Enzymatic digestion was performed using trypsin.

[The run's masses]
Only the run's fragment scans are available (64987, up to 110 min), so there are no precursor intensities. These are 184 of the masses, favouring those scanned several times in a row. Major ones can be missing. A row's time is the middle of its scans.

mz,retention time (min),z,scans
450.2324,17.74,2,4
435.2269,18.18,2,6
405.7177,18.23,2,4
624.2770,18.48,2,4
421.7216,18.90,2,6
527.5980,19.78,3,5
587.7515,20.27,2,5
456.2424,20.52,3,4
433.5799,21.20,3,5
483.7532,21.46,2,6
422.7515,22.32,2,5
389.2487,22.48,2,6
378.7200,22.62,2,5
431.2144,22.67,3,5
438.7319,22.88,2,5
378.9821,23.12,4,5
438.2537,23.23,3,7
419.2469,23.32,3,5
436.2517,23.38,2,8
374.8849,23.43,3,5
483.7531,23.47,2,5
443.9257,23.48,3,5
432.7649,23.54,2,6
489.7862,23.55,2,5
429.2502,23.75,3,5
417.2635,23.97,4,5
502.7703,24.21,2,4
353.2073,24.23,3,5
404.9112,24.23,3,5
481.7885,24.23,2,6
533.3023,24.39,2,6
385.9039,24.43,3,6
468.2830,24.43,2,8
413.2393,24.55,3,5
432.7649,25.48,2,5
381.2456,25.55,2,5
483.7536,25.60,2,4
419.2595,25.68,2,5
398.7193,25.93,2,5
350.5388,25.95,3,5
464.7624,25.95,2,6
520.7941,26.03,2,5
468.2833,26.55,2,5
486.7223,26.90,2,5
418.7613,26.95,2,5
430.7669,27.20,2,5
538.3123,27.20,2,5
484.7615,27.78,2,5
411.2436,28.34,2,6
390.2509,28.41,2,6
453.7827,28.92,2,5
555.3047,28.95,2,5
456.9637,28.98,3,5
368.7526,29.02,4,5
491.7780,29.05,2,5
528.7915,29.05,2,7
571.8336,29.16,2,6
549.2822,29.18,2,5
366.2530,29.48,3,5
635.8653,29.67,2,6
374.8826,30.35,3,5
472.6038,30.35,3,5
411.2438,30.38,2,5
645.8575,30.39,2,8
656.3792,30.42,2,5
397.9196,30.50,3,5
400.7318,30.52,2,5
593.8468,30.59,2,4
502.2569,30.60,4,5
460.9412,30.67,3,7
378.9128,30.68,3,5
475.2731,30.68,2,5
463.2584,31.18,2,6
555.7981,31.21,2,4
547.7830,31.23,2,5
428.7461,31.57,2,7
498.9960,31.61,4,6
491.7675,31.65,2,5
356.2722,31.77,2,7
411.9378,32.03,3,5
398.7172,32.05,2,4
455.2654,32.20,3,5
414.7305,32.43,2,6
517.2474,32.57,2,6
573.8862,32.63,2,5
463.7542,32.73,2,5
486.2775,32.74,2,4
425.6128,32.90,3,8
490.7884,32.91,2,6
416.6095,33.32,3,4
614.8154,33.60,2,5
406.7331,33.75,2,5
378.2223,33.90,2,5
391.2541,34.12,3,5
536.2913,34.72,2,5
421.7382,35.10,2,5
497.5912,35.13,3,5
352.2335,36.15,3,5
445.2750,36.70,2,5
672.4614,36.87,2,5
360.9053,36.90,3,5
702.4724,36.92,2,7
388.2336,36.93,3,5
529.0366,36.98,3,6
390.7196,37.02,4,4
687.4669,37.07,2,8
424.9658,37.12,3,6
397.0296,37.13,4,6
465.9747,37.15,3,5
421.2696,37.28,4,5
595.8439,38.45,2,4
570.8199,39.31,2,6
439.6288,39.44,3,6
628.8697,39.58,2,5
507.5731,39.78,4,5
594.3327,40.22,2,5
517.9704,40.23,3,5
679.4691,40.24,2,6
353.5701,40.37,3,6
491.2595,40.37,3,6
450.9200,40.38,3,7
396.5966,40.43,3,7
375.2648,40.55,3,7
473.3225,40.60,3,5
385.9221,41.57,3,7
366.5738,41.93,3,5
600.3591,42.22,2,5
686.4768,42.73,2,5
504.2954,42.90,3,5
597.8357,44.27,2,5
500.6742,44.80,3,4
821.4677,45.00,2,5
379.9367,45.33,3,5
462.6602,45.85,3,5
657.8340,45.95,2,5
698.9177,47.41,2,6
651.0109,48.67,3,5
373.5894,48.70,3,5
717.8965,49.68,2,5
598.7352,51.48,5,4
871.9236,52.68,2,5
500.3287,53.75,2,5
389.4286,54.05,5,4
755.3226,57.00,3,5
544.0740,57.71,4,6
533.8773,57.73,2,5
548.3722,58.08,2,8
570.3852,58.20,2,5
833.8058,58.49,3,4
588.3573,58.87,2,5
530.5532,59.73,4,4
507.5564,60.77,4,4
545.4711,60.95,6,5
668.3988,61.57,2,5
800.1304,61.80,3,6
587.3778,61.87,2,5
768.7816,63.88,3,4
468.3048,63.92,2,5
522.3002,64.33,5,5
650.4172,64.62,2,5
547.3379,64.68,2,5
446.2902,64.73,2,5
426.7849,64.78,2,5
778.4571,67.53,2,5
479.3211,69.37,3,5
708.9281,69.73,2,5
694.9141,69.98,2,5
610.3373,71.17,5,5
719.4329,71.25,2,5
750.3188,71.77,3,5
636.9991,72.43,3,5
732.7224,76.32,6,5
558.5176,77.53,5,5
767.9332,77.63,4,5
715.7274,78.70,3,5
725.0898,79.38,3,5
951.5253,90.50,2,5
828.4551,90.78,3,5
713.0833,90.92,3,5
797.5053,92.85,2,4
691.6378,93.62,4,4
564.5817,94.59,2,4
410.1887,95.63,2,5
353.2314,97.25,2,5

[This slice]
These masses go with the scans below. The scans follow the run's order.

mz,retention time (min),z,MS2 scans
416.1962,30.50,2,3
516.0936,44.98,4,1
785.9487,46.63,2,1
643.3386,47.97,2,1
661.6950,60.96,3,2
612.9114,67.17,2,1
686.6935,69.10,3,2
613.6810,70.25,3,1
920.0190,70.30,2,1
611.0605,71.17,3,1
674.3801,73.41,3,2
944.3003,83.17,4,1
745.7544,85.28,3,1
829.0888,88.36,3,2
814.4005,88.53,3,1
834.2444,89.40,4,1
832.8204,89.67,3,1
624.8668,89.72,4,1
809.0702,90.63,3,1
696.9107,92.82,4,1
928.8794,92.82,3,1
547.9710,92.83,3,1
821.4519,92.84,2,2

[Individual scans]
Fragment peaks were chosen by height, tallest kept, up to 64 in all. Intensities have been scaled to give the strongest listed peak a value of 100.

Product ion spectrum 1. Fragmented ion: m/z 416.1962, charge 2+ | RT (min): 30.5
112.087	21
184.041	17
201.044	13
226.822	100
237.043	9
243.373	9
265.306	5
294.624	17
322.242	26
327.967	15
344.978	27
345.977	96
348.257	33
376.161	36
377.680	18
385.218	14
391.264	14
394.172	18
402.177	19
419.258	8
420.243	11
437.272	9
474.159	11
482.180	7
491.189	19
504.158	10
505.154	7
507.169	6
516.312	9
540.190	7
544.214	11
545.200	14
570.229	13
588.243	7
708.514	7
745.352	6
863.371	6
Best match: unidentified

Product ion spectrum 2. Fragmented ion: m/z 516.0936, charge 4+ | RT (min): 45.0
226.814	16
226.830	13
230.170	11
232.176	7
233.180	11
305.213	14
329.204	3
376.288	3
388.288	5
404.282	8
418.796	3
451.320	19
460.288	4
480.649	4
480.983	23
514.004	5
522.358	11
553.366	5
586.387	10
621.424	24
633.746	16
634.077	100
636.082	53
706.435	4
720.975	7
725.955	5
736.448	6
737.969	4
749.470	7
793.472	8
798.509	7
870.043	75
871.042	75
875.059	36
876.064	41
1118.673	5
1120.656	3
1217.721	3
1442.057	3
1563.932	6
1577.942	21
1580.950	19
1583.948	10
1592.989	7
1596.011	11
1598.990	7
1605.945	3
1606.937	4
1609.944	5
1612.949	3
Best match: (tmtpro)-VK(tmtpro)K(tmtpro)GDVAK(tmtpro)
How sure: high, 99%
Explained peaks: 451.320 (y(1)); 522.358 (y(2)); 621.424 (y(3)); 736.448 (y(4)); 793.472 (y(5)); 553.366 (y(7)^3); 404.282 (b(1)); 418.796 (b(2)^2); 720.975 (b(5)^2); 480.983 (b(5)^3); 514.004 (b(6)^3); 376.288 (a(1)); 305.213 (tag ion)

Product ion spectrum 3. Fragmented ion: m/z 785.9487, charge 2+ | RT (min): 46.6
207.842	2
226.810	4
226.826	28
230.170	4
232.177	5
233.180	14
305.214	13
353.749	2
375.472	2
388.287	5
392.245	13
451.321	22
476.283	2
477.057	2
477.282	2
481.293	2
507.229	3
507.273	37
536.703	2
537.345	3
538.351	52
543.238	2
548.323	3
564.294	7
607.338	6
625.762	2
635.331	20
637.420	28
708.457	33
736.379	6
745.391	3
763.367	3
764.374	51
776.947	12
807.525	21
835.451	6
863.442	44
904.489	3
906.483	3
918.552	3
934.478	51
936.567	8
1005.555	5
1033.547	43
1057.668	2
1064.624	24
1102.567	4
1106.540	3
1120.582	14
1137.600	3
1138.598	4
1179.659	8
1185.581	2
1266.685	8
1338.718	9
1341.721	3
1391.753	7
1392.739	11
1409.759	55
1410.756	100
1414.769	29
Best match: (tmtpro)-SDGAEVAVSK(tmtpro)
How sure: high, 99%
Explained peaks: 451.321 (y(1)); 538.351 (y(2)); 637.420 (y(3)); 708.457 (y(4)); 807.525 (y(5)); 936.567 (y(6)); 1064.624 (y(8)); 1179.659 (y(9)); 392.245 (b(1)); 507.273 (b(2)); 564.294 (b(3)); 635.331 (b(4)); 764.374 (b(5)); 863.442 (b(6)); 934.478 (b(7)); 1033.547 (b(8)); 1120.582 (b(9)); 918.552 (y(6)-H2O); 1102.567 (b(9)-H2O); 607.338 (a(4)); 736.379 (a(5)); 835.451 (a(6)); 906.483 (a(7)); 1005.555 (a(8)); 776.947 (parent-H2O^2); 305.214 (tag ion)

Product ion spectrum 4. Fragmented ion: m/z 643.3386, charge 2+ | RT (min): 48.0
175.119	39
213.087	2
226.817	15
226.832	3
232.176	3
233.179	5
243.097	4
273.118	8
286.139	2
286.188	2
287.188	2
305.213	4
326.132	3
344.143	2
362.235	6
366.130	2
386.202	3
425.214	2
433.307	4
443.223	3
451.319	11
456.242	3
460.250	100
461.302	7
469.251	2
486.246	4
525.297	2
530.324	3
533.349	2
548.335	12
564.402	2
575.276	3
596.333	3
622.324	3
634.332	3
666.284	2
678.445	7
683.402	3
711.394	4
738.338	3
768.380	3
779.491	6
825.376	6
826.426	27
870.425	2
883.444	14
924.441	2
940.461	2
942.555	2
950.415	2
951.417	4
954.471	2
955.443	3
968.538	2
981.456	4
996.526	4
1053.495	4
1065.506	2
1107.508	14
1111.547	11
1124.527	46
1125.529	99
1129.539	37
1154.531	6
Best match: (tmtpro)-GVSYDGLDR
How sure: high, 99%
Explained peaks: 175.119 (y(1)); 460.250 (y(4)); 575.276 (y(5)); 738.338 (y(6)); 825.376 (y(7)); 924.441 (y(8)); 362.235 (b(1)); 461.302 (b(2)); 548.335 (b(3)); 711.394 (b(4)); 826.426 (b(5)); 883.444 (b(6)); 996.526 (b(7)); 1111.547 (b(8)); 273.118 (y(2)-NH3); 386.202 (y(3)-NH3); 443.223 (y(4)-NH3); 530.324 (b(3)-H2O); 433.307 (a(2)); 683.402 (a(4)); 968.538 (a(7)); 634.332 (parent-H2O^2); 286.139 (int(DGL)); 366.130 (int(SYD)); 305.213 (tag ion)

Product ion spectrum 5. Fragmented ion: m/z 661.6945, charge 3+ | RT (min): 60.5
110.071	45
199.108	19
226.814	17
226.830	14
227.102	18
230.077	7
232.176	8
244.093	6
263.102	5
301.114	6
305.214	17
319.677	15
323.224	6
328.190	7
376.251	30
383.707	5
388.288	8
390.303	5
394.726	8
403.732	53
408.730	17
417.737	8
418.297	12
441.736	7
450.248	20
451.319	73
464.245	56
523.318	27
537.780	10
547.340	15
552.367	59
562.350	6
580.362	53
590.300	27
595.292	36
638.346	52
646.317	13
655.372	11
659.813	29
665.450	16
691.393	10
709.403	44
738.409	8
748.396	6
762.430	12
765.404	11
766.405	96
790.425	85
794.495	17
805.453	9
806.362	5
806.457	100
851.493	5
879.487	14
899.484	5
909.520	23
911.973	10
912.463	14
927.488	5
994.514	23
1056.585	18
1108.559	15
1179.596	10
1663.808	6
Best match: (tmtpro)-LEN(deam)QHFDEITK(tmtpro)
How sure: low, 55%
Other contenders: (tmtpro)-LENQ(deam)HFDEITK(tmtpro) (low, 45%)
The site of the modification is ambiguous.
Explained peaks (top candidate): 451.319 (y(1)); 552.367 (y(2)); 665.450 (y(3)); 794.495 (y(4)); 909.520 (y(5)); 1056.585 (y(6)); 418.297 (b(1)); 547.340 (b(2)); 790.425 (b(4)); 927.488 (b(5)); 464.245 (b(5)^2); 537.780 (b(6)^2); 595.292 (b(7)^2); 659.813 (b(8)^2); 390.303 (a(1)); 762.430 (a(4)); 899.484 (a(5)); 110.071 (H immonium); 305.214 (tag ion)

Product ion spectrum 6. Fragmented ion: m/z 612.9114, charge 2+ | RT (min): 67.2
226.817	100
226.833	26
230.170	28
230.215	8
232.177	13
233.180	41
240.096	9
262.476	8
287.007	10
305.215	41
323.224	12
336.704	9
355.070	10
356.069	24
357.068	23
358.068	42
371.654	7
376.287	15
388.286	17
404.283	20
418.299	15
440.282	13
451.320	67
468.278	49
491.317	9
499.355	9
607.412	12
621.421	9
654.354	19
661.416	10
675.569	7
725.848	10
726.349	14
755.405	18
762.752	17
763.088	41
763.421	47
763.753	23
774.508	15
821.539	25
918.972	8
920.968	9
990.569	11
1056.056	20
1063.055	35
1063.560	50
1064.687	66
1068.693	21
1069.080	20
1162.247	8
Best match: unknown

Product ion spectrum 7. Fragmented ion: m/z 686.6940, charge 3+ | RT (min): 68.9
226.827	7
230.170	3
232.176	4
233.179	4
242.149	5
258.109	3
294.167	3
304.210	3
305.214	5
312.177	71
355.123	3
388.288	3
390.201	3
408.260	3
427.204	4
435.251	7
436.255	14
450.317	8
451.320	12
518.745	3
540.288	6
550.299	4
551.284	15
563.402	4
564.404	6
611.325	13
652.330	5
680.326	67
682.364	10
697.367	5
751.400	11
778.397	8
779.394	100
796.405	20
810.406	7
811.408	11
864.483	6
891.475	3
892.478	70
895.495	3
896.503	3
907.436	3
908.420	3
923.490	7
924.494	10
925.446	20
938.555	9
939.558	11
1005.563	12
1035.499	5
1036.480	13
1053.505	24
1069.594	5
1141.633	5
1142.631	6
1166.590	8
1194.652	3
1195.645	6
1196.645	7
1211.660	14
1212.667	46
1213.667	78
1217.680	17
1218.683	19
Best match: (tmtpro)-MDEVLIQENAALDHR
How sure: high, 99%
Explained peaks: 312.177 (y(2)); 427.204 (y(3)); 540.288 (y(4)); 611.325 (y(5)); 682.364 (y(6)); 796.405 (y(7)); 925.446 (y(8)); 1053.505 (y(9)); 1166.590 (y(10)); 436.255 (b(1)); 551.284 (b(2)); 680.326 (b(3)); 779.394 (b(4)); 892.478 (b(5)); 1005.563 (b(6)); 294.167 (y(2)-H2O); 778.397 (y(7)-H2O); 907.436 (y(8)-H2O); 908.420 (y(8)-NH3); 1035.499 (y(9)-H2O); 1036.480 (y(9)-NH3); 518.745 (y(9)-NH3^2); 408.260 (a(1)); 652.330 (a(3)); 751.400 (a(4)); 864.483 (a(5)); 242.149 (int(IQ)); 258.109 (int(QE)); 305.214 (tag ion)

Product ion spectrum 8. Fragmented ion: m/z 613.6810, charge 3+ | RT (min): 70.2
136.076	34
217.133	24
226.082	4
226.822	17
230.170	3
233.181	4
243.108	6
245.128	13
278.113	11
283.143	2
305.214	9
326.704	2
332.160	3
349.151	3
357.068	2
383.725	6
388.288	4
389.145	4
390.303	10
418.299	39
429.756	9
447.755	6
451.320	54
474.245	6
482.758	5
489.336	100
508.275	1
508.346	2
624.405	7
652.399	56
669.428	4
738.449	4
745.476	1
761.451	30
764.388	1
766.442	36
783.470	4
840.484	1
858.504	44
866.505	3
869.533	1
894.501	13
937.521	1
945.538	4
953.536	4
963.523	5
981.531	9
Best match: (tmtpro)-LAYNQSPFYK(tmtpro)
How sure: high, 99%
Explained peaks: 451.320 (y(1)); 761.451 (y(3)); 858.504 (y(4)); 429.756 (y(4)^2); 945.538 (y(5)); 418.299 (b(1)); 489.336 (b(2)); 652.399 (b(3)); 766.442 (b(4)); 894.501 (b(5)); 981.531 (b(6)); 963.523 (b(6)-H2O); 390.303 (a(1)); 624.405 (a(3)); 738.449 (a(4)); 866.505 (a(5)); 953.536 (a(6)); 217.133 (int(PF-CO)); 243.108 (int(NQ)); 245.128 (int(PF)); 278.113 (int(YN)); 332.160 (int(SPF)); 349.151 (int(AYN)); 136.076 (Y immonium); 305.214 (tag ion)

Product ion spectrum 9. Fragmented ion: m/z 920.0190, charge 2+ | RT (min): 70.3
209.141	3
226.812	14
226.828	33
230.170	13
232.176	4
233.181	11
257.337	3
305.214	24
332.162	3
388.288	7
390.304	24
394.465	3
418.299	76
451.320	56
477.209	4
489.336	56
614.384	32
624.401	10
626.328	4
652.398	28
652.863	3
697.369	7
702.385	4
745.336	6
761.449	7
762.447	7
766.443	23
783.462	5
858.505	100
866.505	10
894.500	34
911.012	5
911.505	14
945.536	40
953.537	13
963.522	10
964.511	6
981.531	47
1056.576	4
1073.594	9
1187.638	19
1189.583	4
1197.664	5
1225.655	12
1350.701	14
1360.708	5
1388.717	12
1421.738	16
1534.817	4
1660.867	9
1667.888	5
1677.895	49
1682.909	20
Same neutral mass as scan 8, at another charge and at about the same time. The peaks in common include scan 8's b(3), b(4), b(5), b(6), y(1), y(3), y(4) and y(5).
Best match: (tmtpro)-LAYNQSPFYK(tmtpro)
How sure: high, 99%
Explained peaks: 451.320 (y(1)); 614.384 (y(2)); 761.449 (y(3)); 858.505 (y(4)); 945.536 (y(5)); 1073.594 (y(6)); 1187.638 (y(7)); 1350.701 (y(8)); 1421.738 (y(9)); 418.299 (b(1)); 489.336 (b(2)); 652.398 (b(3)); 766.443 (b(4)); 894.500 (b(5)); 981.531 (b(6)); 1225.655 (b(8)); 1388.717 (b(9)); 1056.576 (y(6)-NH3); 963.522 (b(6)-H2O); 964.511 (b(6)-NH3); 390.304 (a(1)); 624.401 (a(3)); 866.505 (a(5)); 953.537 (a(6)); 1197.664 (a(8)); 911.012 (parent-H2O^2); 911.505 (parent-NH3^2); 332.162 (int(SPF)); 477.209 (int(AYNQ)); 305.214 (tag ion)

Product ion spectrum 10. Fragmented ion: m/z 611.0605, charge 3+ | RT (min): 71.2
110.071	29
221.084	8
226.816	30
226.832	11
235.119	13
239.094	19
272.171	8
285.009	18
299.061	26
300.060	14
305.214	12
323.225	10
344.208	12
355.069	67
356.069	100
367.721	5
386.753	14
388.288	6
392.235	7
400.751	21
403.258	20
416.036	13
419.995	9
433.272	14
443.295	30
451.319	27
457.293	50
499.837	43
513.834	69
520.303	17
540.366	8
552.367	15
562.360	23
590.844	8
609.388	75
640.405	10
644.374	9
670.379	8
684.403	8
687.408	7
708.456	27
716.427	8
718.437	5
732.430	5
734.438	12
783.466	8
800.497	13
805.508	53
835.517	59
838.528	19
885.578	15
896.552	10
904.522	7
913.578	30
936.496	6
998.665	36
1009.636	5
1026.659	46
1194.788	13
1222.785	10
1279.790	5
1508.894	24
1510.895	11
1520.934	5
Best match: (tmtpro)-RPELLLPVGTK(tmtpro)
How sure: high, 99%
Explained peaks: 451.319 (y(1)); 552.367 (y(2)); 609.388 (y(3)); 708.456 (y(4)); 805.508 (y(5)); 403.258 (y(5)^2); 687.408 (b(3)); 344.208 (b(3)^2); 800.497 (b(4)); 400.751 (b(4)^2); 913.578 (b(5)); 457.293 (b(5)^2); 1026.659 (b(6)); 513.834 (b(6)^2); 562.360 (b(7)^2); 1222.785 (b(8)); 640.405 (b(9)^2); 670.379 (b(3)-NH3); 783.466 (b(4)-NH3); 392.235 (b(4)-NH3^2); 896.552 (b(5)-NH3); 1009.636 (b(6)-NH3); 885.578 (a(5)); 998.665 (a(6)); 1194.788 (a(8)); 305.214 (tag ion)

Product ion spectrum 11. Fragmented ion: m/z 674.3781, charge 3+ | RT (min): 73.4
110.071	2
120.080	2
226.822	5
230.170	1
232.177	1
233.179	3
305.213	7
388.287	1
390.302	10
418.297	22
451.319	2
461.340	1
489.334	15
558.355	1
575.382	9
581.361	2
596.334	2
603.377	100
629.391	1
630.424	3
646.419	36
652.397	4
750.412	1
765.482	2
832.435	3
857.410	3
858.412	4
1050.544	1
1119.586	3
Best match: (tmtpro)-LYAIHGTNANFGIGLR
How sure: fairly high, 90%
Explained peaks: 1119.586 (y(11)); 418.297 (b(1)); 581.361 (b(2)); 652.397 (b(3)); 765.482 (b(4)); 390.302 (a(1)); 110.071 (H immonium); 120.080 (F immonium); 305.213 (tag ion)

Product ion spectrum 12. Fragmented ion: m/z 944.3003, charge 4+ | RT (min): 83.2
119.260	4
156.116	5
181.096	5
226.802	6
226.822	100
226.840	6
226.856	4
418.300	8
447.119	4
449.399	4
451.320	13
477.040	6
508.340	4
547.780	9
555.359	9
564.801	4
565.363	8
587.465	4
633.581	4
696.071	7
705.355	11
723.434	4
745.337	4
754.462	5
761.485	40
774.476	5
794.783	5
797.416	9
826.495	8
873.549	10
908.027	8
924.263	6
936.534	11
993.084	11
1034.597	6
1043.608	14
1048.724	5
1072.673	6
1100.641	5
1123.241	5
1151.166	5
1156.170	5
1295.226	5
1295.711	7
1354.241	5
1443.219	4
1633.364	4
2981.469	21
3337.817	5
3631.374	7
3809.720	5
Best match: (tmtpro)-ITTGK(tmtpro)PTTVSGYGITITSSDLPTIPVNK(tmtpro)
How sure: fairly high, 90%
Explained peaks: 451.320 (y(1)); 565.363 (y(2)); 761.485 (y(4)); 1072.673 (y(7)); 418.300 (b(1)); 555.359 (b(5)^2); 754.462 (b(9)^2); 826.495 (b(11)^2); 908.027 (b(12)^2); 936.534 (b(13)^2); 993.084 (b(14)^2); 1043.608 (b(15)^2); 1295.226 (b(20)^2); 1034.597 (b(15)-H2O^2)

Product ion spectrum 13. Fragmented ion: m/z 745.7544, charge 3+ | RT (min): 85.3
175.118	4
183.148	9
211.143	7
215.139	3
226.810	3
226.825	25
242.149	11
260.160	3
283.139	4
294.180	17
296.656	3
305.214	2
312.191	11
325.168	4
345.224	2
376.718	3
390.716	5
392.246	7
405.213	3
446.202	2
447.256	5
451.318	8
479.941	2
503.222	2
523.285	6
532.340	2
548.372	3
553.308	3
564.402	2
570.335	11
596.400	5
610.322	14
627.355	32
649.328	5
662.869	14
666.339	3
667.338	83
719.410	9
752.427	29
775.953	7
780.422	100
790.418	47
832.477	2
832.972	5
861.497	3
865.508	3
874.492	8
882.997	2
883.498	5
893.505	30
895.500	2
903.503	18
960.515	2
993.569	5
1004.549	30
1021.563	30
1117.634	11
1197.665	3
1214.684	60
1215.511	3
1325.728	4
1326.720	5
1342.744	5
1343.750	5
Best match: (tmtpro)-SMSGIIQPLTIYGPQGIR
How sure: high, 99%
Explained peaks: 175.118 (y(1)); 345.224 (y(3)); 570.335 (y(5)); 627.355 (y(6)); 790.418 (y(7)); 903.503 (y(8)); 1004.549 (y(9)); 1117.634 (y(10)); 1214.684 (y(11)); 1342.744 (y(12)); 392.246 (b(1)); 523.285 (b(2)); 610.322 (b(3)); 667.338 (b(4)); 780.422 (b(5)); 893.505 (b(6)); 1021.563 (b(7)); 553.308 (y(5)-NH3); 1197.665 (y(11)-NH3); 1325.728 (y(12)-NH3); 662.869 (y(12)-H2O^2); 719.410 (y(13)-H2O^2); 775.953 (y(14)-H2O^2); 649.328 (b(4)-H2O); 752.427 (a(5)); 865.508 (a(6)); 993.569 (a(7)); 183.148 (int(PL-CO)); 211.143 (int(PL)); 215.139 (int(LT)); 242.149 (int(IQ)); 283.139 (int(GPQ)); 294.180 (int(PLT-H2O)); 312.191 (int(PLT)); 446.202 (int(YGPQ)); 305.214 (tag ion); 1343.750 (y(12) isotope)

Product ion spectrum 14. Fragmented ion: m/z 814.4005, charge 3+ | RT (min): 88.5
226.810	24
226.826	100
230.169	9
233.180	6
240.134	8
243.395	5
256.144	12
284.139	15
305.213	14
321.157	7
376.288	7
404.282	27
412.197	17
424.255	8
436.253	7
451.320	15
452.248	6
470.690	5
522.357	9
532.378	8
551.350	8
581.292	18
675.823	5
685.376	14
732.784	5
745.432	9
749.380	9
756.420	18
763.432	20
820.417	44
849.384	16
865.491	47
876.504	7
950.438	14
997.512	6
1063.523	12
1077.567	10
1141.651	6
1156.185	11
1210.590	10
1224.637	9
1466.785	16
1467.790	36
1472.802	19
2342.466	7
Best match: (tmtpro)-M(ox)EPAAPWQFLTGYYQYR
How sure: high, 99%
Explained peaks: 849.384 (y(6)); 950.438 (y(7)); 1063.523 (y(8)); 1210.590 (y(9)); 452.248 (b(1)); 581.292 (b(2)); 749.380 (b(4)); 820.417 (b(5)); 321.157 (y(2)-NH3); 756.420 (b(5)-CH4SO); 424.255 (a(1)); 240.134 (int(PAA)); 412.197 (int(PWQ)); 305.213 (tag ion)
Likely interfering peptide: (tmtpro)-VFPDIPVYFAR/2 at m/z 814.46, with 551.350 (b(2)); 763.432 (b(4)); 865.491 (y(7)); 1077.567 (y(9)); 1224.637 (y(10))

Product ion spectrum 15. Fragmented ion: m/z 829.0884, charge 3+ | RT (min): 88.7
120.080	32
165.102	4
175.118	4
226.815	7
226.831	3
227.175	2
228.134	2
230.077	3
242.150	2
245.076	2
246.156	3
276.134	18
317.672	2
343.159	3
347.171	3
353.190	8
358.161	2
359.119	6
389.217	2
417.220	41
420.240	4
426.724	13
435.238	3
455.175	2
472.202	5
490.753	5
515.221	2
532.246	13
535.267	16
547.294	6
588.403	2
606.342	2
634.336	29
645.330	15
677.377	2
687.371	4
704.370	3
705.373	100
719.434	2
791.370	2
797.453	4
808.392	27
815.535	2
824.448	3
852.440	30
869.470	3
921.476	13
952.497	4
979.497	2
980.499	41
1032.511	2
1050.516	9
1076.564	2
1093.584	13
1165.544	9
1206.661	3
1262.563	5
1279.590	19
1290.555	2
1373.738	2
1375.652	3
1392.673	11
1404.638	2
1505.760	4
Best match: (tmtpro)-DDVAFQIINDELYLDGNAR
How sure: high, 99%
Explained peaks: 175.118 (y(1)); 246.156 (y(2)); 417.220 (y(4)); 532.246 (y(5)); 645.330 (y(6)); 808.392 (y(7)); 921.476 (y(8)); 1050.516 (y(9)); 1165.544 (y(10)); 1279.590 (y(11)); 1392.673 (y(12)); 1505.760 (y(13)); 420.240 (b(1)); 535.267 (b(2)); 634.336 (b(3)); 705.373 (b(4)); 852.440 (b(5)); 980.499 (b(6)); 1093.584 (b(7)); 1206.661 (b(8)); 515.221 (y(5)-NH3); 791.370 (y(7)-NH3); 1032.511 (y(9)-H2O); 1262.563 (y(11)-NH3); 1375.652 (y(12)-NH3); 1076.564 (b(7)-NH3); 606.342 (a(3)); 677.377 (a(4)); 824.448 (a(5)); 952.497 (a(6)); 227.175 (int(II)); 228.134 (int(IN)); 230.077 (int(ND)); 242.150 (int(QI)); 245.076 (int(DE)); 276.134 (int(FQ)); 343.159 (int(IND)); 347.171 (int(AFQ)); 358.161 (int(DEL)); 359.119 (int(NDE)); 389.217 (int(FQI)); 472.202 (int(INDE)); 120.080 (F immonium)

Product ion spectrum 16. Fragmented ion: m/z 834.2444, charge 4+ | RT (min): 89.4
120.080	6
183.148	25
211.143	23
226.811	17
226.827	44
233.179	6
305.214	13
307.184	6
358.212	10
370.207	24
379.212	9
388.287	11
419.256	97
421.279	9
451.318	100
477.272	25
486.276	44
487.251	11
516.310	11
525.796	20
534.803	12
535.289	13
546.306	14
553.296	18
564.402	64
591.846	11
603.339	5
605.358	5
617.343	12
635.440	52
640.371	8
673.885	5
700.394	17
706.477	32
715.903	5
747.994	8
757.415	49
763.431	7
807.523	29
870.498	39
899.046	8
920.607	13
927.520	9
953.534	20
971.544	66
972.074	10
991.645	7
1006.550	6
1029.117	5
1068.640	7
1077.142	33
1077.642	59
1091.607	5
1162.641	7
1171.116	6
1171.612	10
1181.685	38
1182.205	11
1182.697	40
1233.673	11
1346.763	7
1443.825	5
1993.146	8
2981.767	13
Best match: (tmtpro)-NPPSGITPLPLFEGDK(tmtpro)AALTAALK(tmtpro)
How sure: high, 99%
Explained peaks: 451.318 (y(1)); 564.402 (y(2)); 635.440 (y(3)); 706.477 (y(4)); 807.523 (y(5)); 920.607 (y(6)); 991.645 (y(7)); 747.994 (y(9)^2); 972.074 (y(13)^2); 1077.142 (y(15)^2); 1182.205 (y(17)^2); 419.256 (b(1)); 516.310 (b(2)); 700.394 (b(4)); 757.415 (b(5)); 870.498 (b(6)); 971.544 (b(7)); 1181.685 (b(9)); 953.534 (b(7)-H2O); 183.148 (int(PL-CO)); 211.143 (int(PL)); 358.212 (int(PLF)); 421.279 (int(PLPL)); 487.251 (int(PLFE)); 553.296 (int(PPSGIT)); 605.358 (int(GDK(tmtpro))); 120.080 (F immonium); 305.214 (tag ion); 1077.642 (y(15)^2 isotope); 1182.697 (b(9) isotope)

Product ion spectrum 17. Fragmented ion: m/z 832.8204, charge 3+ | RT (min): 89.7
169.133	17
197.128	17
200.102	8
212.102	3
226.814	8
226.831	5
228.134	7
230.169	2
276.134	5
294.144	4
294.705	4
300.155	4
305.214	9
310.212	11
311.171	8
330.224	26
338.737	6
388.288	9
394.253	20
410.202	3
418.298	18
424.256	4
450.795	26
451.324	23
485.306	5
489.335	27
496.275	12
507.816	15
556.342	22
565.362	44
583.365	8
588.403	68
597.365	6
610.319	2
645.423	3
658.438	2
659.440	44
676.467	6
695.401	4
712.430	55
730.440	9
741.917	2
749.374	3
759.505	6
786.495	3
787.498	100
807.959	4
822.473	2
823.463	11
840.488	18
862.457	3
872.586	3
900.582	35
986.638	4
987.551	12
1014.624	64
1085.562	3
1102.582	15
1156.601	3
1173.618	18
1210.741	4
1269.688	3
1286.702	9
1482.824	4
Best match: (tmtpro)-IAVAQINPVLADFQFNK(tmtpro)
How sure: high, 99%
Explained peaks: 451.324 (y(1)); 565.362 (y(2)); 712.430 (y(3)); 840.488 (y(4)); 987.551 (y(5)); 1102.582 (y(6)); 1173.618 (y(7)); 1286.702 (y(8)); 1482.824 (y(10)); 741.917 (y(10)^2); 418.298 (b(1)); 489.335 (b(2)); 588.403 (b(3)); 659.440 (b(4)); 787.498 (b(5)); 900.582 (b(6)); 1014.624 (b(7)); 1210.741 (b(9)); 695.401 (y(3)-NH3); 822.473 (y(4)-H2O); 823.463 (y(4)-NH3); 1085.562 (y(6)-NH3); 1156.601 (y(7)-NH3); 1269.688 (y(8)-NH3); 759.505 (a(5)); 872.586 (a(6)); 169.133 (int(PV-CO)); 197.128 (int(PV)); 200.102 (int(AQ)); 212.102 (int(NP)); 228.134 (int(IN)); 276.134 (int(FQ)); 300.155 (int(LAD)); 310.212 (int(PVL)); 311.171 (int(NPV)); 424.256 (int(INPV)); 496.275 (int(PVLAD)); 305.214 (tag ion)

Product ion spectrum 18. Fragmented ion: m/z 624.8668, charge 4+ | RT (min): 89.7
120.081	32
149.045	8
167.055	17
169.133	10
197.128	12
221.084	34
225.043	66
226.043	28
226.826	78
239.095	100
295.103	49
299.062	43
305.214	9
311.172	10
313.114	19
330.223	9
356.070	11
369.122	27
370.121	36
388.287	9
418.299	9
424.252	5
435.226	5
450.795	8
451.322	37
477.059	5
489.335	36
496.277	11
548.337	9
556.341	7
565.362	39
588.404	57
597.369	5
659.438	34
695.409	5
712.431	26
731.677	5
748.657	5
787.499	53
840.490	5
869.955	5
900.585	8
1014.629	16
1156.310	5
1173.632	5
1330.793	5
Same neutral mass as scan 17, at another charge and at about the same time. Shared peaks include scan 17's b(5), b(6), b(7), y(1), y(2), y(3), y(4) and y(7).
Best match: (tmtpro)-IAVAQINPVLADFQFNK(tmtpro)
How sure: high, 99%
Explained peaks: 451.322 (y(1)); 565.362 (y(2)); 712.431 (y(3)); 840.490 (y(4)); 1173.632 (y(7)); 418.299 (b(1)); 489.335 (b(2)); 588.404 (b(3)); 659.438 (b(4)); 787.499 (b(5)); 900.585 (b(6)); 1014.629 (b(7)); 548.337 (y(2)-NH3); 695.409 (y(3)-NH3); 311.172 (int(NPV)); 424.252 (int(INPV)); 496.277 (int(PVLAD)); 120.081 (F immonium); 305.214 (tag ion)

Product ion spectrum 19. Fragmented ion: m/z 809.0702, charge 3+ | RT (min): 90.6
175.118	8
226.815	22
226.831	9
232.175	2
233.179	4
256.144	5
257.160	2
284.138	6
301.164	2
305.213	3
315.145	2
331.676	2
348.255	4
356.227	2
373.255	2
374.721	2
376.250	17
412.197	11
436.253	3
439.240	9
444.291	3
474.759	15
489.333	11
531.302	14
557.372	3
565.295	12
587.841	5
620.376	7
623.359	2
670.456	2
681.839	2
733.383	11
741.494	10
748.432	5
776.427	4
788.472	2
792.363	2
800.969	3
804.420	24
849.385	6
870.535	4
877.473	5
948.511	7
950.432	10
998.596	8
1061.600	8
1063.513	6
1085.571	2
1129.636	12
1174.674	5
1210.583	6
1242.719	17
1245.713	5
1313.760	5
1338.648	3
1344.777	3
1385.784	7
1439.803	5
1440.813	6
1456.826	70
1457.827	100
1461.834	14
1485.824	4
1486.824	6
Relative to scan 14, the neutral mass is about 15.99 Da lighter. The peaks in common include that scan's y(6), y(7), y(8) and y(9). Shifted by that mass: scan 14's b(1) to 436.253, b(2) to 565.295, b(4) to 733.383, b(5) to 804.420.
Best match: (tmtpro)-MEPAAPWQFLTGYYQYR
How sure: high, 99%
Explained peaks: 175.118 (y(1)); 792.363 (y(5)); 849.385 (y(6)); 950.432 (y(7)); 1063.513 (y(8)); 1210.583 (y(9)); 1338.648 (y(10)); 436.253 (b(1)); 565.295 (b(2)); 733.383 (b(4)); 804.420 (b(5)); 776.427 (a(5)); 305.213 (tag ion)

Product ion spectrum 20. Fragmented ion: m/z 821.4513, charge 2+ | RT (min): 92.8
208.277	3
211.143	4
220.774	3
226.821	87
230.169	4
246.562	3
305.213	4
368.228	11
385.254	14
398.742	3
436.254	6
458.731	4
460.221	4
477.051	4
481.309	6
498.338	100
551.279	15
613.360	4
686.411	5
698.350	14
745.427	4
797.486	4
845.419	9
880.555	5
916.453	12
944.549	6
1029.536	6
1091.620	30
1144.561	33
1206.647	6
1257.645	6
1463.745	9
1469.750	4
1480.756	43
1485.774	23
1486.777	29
Best match: (tmtpro)-MDFFALDLPIR
How sure: high, 99%
Explained peaks: 385.254 (y(3)); 498.338 (y(4)); 613.360 (y(5)); 797.486 (y(7)); 944.549 (y(8)); 1091.620 (y(9)); 1206.647 (y(10)); 436.254 (b(1)); 551.279 (b(2)); 698.350 (b(3)); 845.419 (b(4)); 916.453 (b(5)); 1029.536 (b(6)); 1144.561 (b(7)); 1257.645 (b(8)); 368.228 (y(3)-NH3); 481.309 (y(4)-NH3); 211.143 (int(LP)); 305.213 (tag ion)

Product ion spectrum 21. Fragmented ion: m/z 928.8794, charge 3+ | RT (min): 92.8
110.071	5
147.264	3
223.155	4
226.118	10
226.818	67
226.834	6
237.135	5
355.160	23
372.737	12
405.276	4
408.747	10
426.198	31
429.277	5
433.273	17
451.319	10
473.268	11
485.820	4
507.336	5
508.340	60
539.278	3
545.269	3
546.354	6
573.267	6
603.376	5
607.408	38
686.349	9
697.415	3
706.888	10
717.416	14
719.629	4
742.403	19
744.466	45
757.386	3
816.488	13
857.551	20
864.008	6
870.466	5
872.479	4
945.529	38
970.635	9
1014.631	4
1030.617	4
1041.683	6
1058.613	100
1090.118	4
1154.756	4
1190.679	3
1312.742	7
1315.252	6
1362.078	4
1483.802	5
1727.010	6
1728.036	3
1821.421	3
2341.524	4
Best match: (tmtpro)-QIGNVELPQEAFLAILHVGK(tmtpro)
How sure: high, 99%
Explained peaks: 451.319 (y(1)); 508.340 (y(2)); 607.408 (y(3)); 744.466 (y(4)); 372.737 (y(4)^2); 857.551 (y(5)); 429.277 (y(5)^2); 970.635 (y(6)); 485.820 (y(6)^2); 1154.756 (y(8)); 1727.010 (y(13)); 864.008 (y(13)^2); 433.273 (b(1)); 546.354 (b(2)); 603.376 (b(3)); 717.416 (b(4)); 816.488 (b(5)); 945.529 (b(6)); 1058.613 (b(7)); 1483.802 (b(11)); 405.276 (a(1)); 1030.617 (a(7)); 226.118 (int(PQ)); 237.135 (int(HV)); 355.160 (int(PQE)); 426.198 (int(PQEA)); 573.267 (int(PQEAF)); 686.349 (int(PQEAFL)); 110.071 (H immonium)

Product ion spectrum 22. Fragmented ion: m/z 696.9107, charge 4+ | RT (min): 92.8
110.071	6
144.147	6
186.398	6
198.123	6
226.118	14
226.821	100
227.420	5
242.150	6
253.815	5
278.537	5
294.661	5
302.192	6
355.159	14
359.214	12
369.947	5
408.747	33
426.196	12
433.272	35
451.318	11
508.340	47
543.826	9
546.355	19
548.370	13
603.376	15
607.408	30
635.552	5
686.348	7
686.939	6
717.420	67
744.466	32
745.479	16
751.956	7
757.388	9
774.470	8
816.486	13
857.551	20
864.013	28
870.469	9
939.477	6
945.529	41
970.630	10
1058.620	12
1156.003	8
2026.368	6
The same neutral mass as scan 21, at another charge and at about the same time. Shared peaks include that scan's b(7), y(1), y(2), y(3), y(4), y(5), y(6) and y(13)^2.
Best match: (tmtpro)-QIGNVELPQEAFLAILHVGK(tmtpro)
How sure: high, 99%
Explained peaks: 451.318 (y(1)); 508.340 (y(2)); 607.408 (y(3)); 744.466 (y(4)); 857.551 (y(5)); 970.630 (y(6)); 686.939 (y(10)^2); 864.013 (y(13)^2); 433.272 (b(1)); 546.355 (b(2)); 603.376 (b(3)); 717.420 (b(4)); 816.486 (b(5)); 945.529 (b(6)); 1058.620 (b(7)); 198.123 (int(PQ-CO)); 226.118 (int(PQ)); 355.159 (int(PQE)); 426.196 (int(PQEA)); 686.348 (int(PQEAFL)); 110.071 (H immonium)

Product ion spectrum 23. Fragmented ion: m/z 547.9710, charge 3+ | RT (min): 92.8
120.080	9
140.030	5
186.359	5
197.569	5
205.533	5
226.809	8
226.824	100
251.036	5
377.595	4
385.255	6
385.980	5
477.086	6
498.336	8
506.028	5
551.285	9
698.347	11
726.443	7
The same neutral mass as scan 20, in a different charge state and at about the same time. Shared peaks include scan 20's b(2), b(3), y(3) and y(4).
Best match: (tmtpro)-MDFFALDLPIR
How sure: high, 99%
Explained peaks: 385.255 (y(3)); 498.336 (y(4)); 726.443 (y(6)); 551.285 (b(2)); 698.347 (b(3)); 120.080 (F immonium)

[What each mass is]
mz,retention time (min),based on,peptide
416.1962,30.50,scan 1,not assigned
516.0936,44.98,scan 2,(tmtpro)-VK(tmtpro)K(tmtpro)GDVAK(tmtpro)
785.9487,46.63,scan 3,(tmtpro)-SDGAEVAVSK(tmtpro)
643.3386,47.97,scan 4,(tmtpro)-GVSYDGLDR
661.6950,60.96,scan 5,(tmtpro)-LEN(deam)QHFDEITK(tmtpro) (site uncertain)
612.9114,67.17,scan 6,not assigned
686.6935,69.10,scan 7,(tmtpro)-MDEVLIQENAALDHR
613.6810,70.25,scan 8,(tmtpro)-LAYNQSPFYK(tmtpro)
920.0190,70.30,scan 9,(tmtpro)-LAYNQSPFYK(tmtpro)
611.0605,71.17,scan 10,(tmtpro)-RPELLLPVGTK(tmtpro)
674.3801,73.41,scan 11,(tmtpro)-LYAIHGTNANFGIGLR
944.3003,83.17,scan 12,(tmtpro)-ITTGK(tmtpro)PTTVSGYGITITSSDLPTIPVNK(tmtpro)
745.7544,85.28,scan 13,(tmtpro)-SMSGIIQPLTIYGPQGIR
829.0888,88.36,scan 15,(tmtpro)-DDVAFQIINDELYLDGNAR
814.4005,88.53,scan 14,(tmtpro)-M(ox)EPAAPWQFLTGYYQYR
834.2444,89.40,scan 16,(tmtpro)-NPPSGITPLPLFEGDK(tmtpro)AALTAALK(tmtpro)
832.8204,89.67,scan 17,(tmtpro)-IAVAQINPVLADFQFNK(tmtpro)
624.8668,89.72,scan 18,(tmtpro)-IAVAQINPVLADFQFNK(tmtpro)
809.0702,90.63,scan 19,(tmtpro)-MEPAAPWQFLTGYYQYR
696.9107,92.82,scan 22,(tmtpro)-QIGNVELPQEAFLAILHVGK(tmtpro)
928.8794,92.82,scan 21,(tmtpro)-QIGNVELPQEAFLAILHVGK(tmtpro)
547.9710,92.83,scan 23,(tmtpro)-MDFFALDLPIR
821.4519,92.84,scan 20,(tmtpro)-MDFFALDLPIR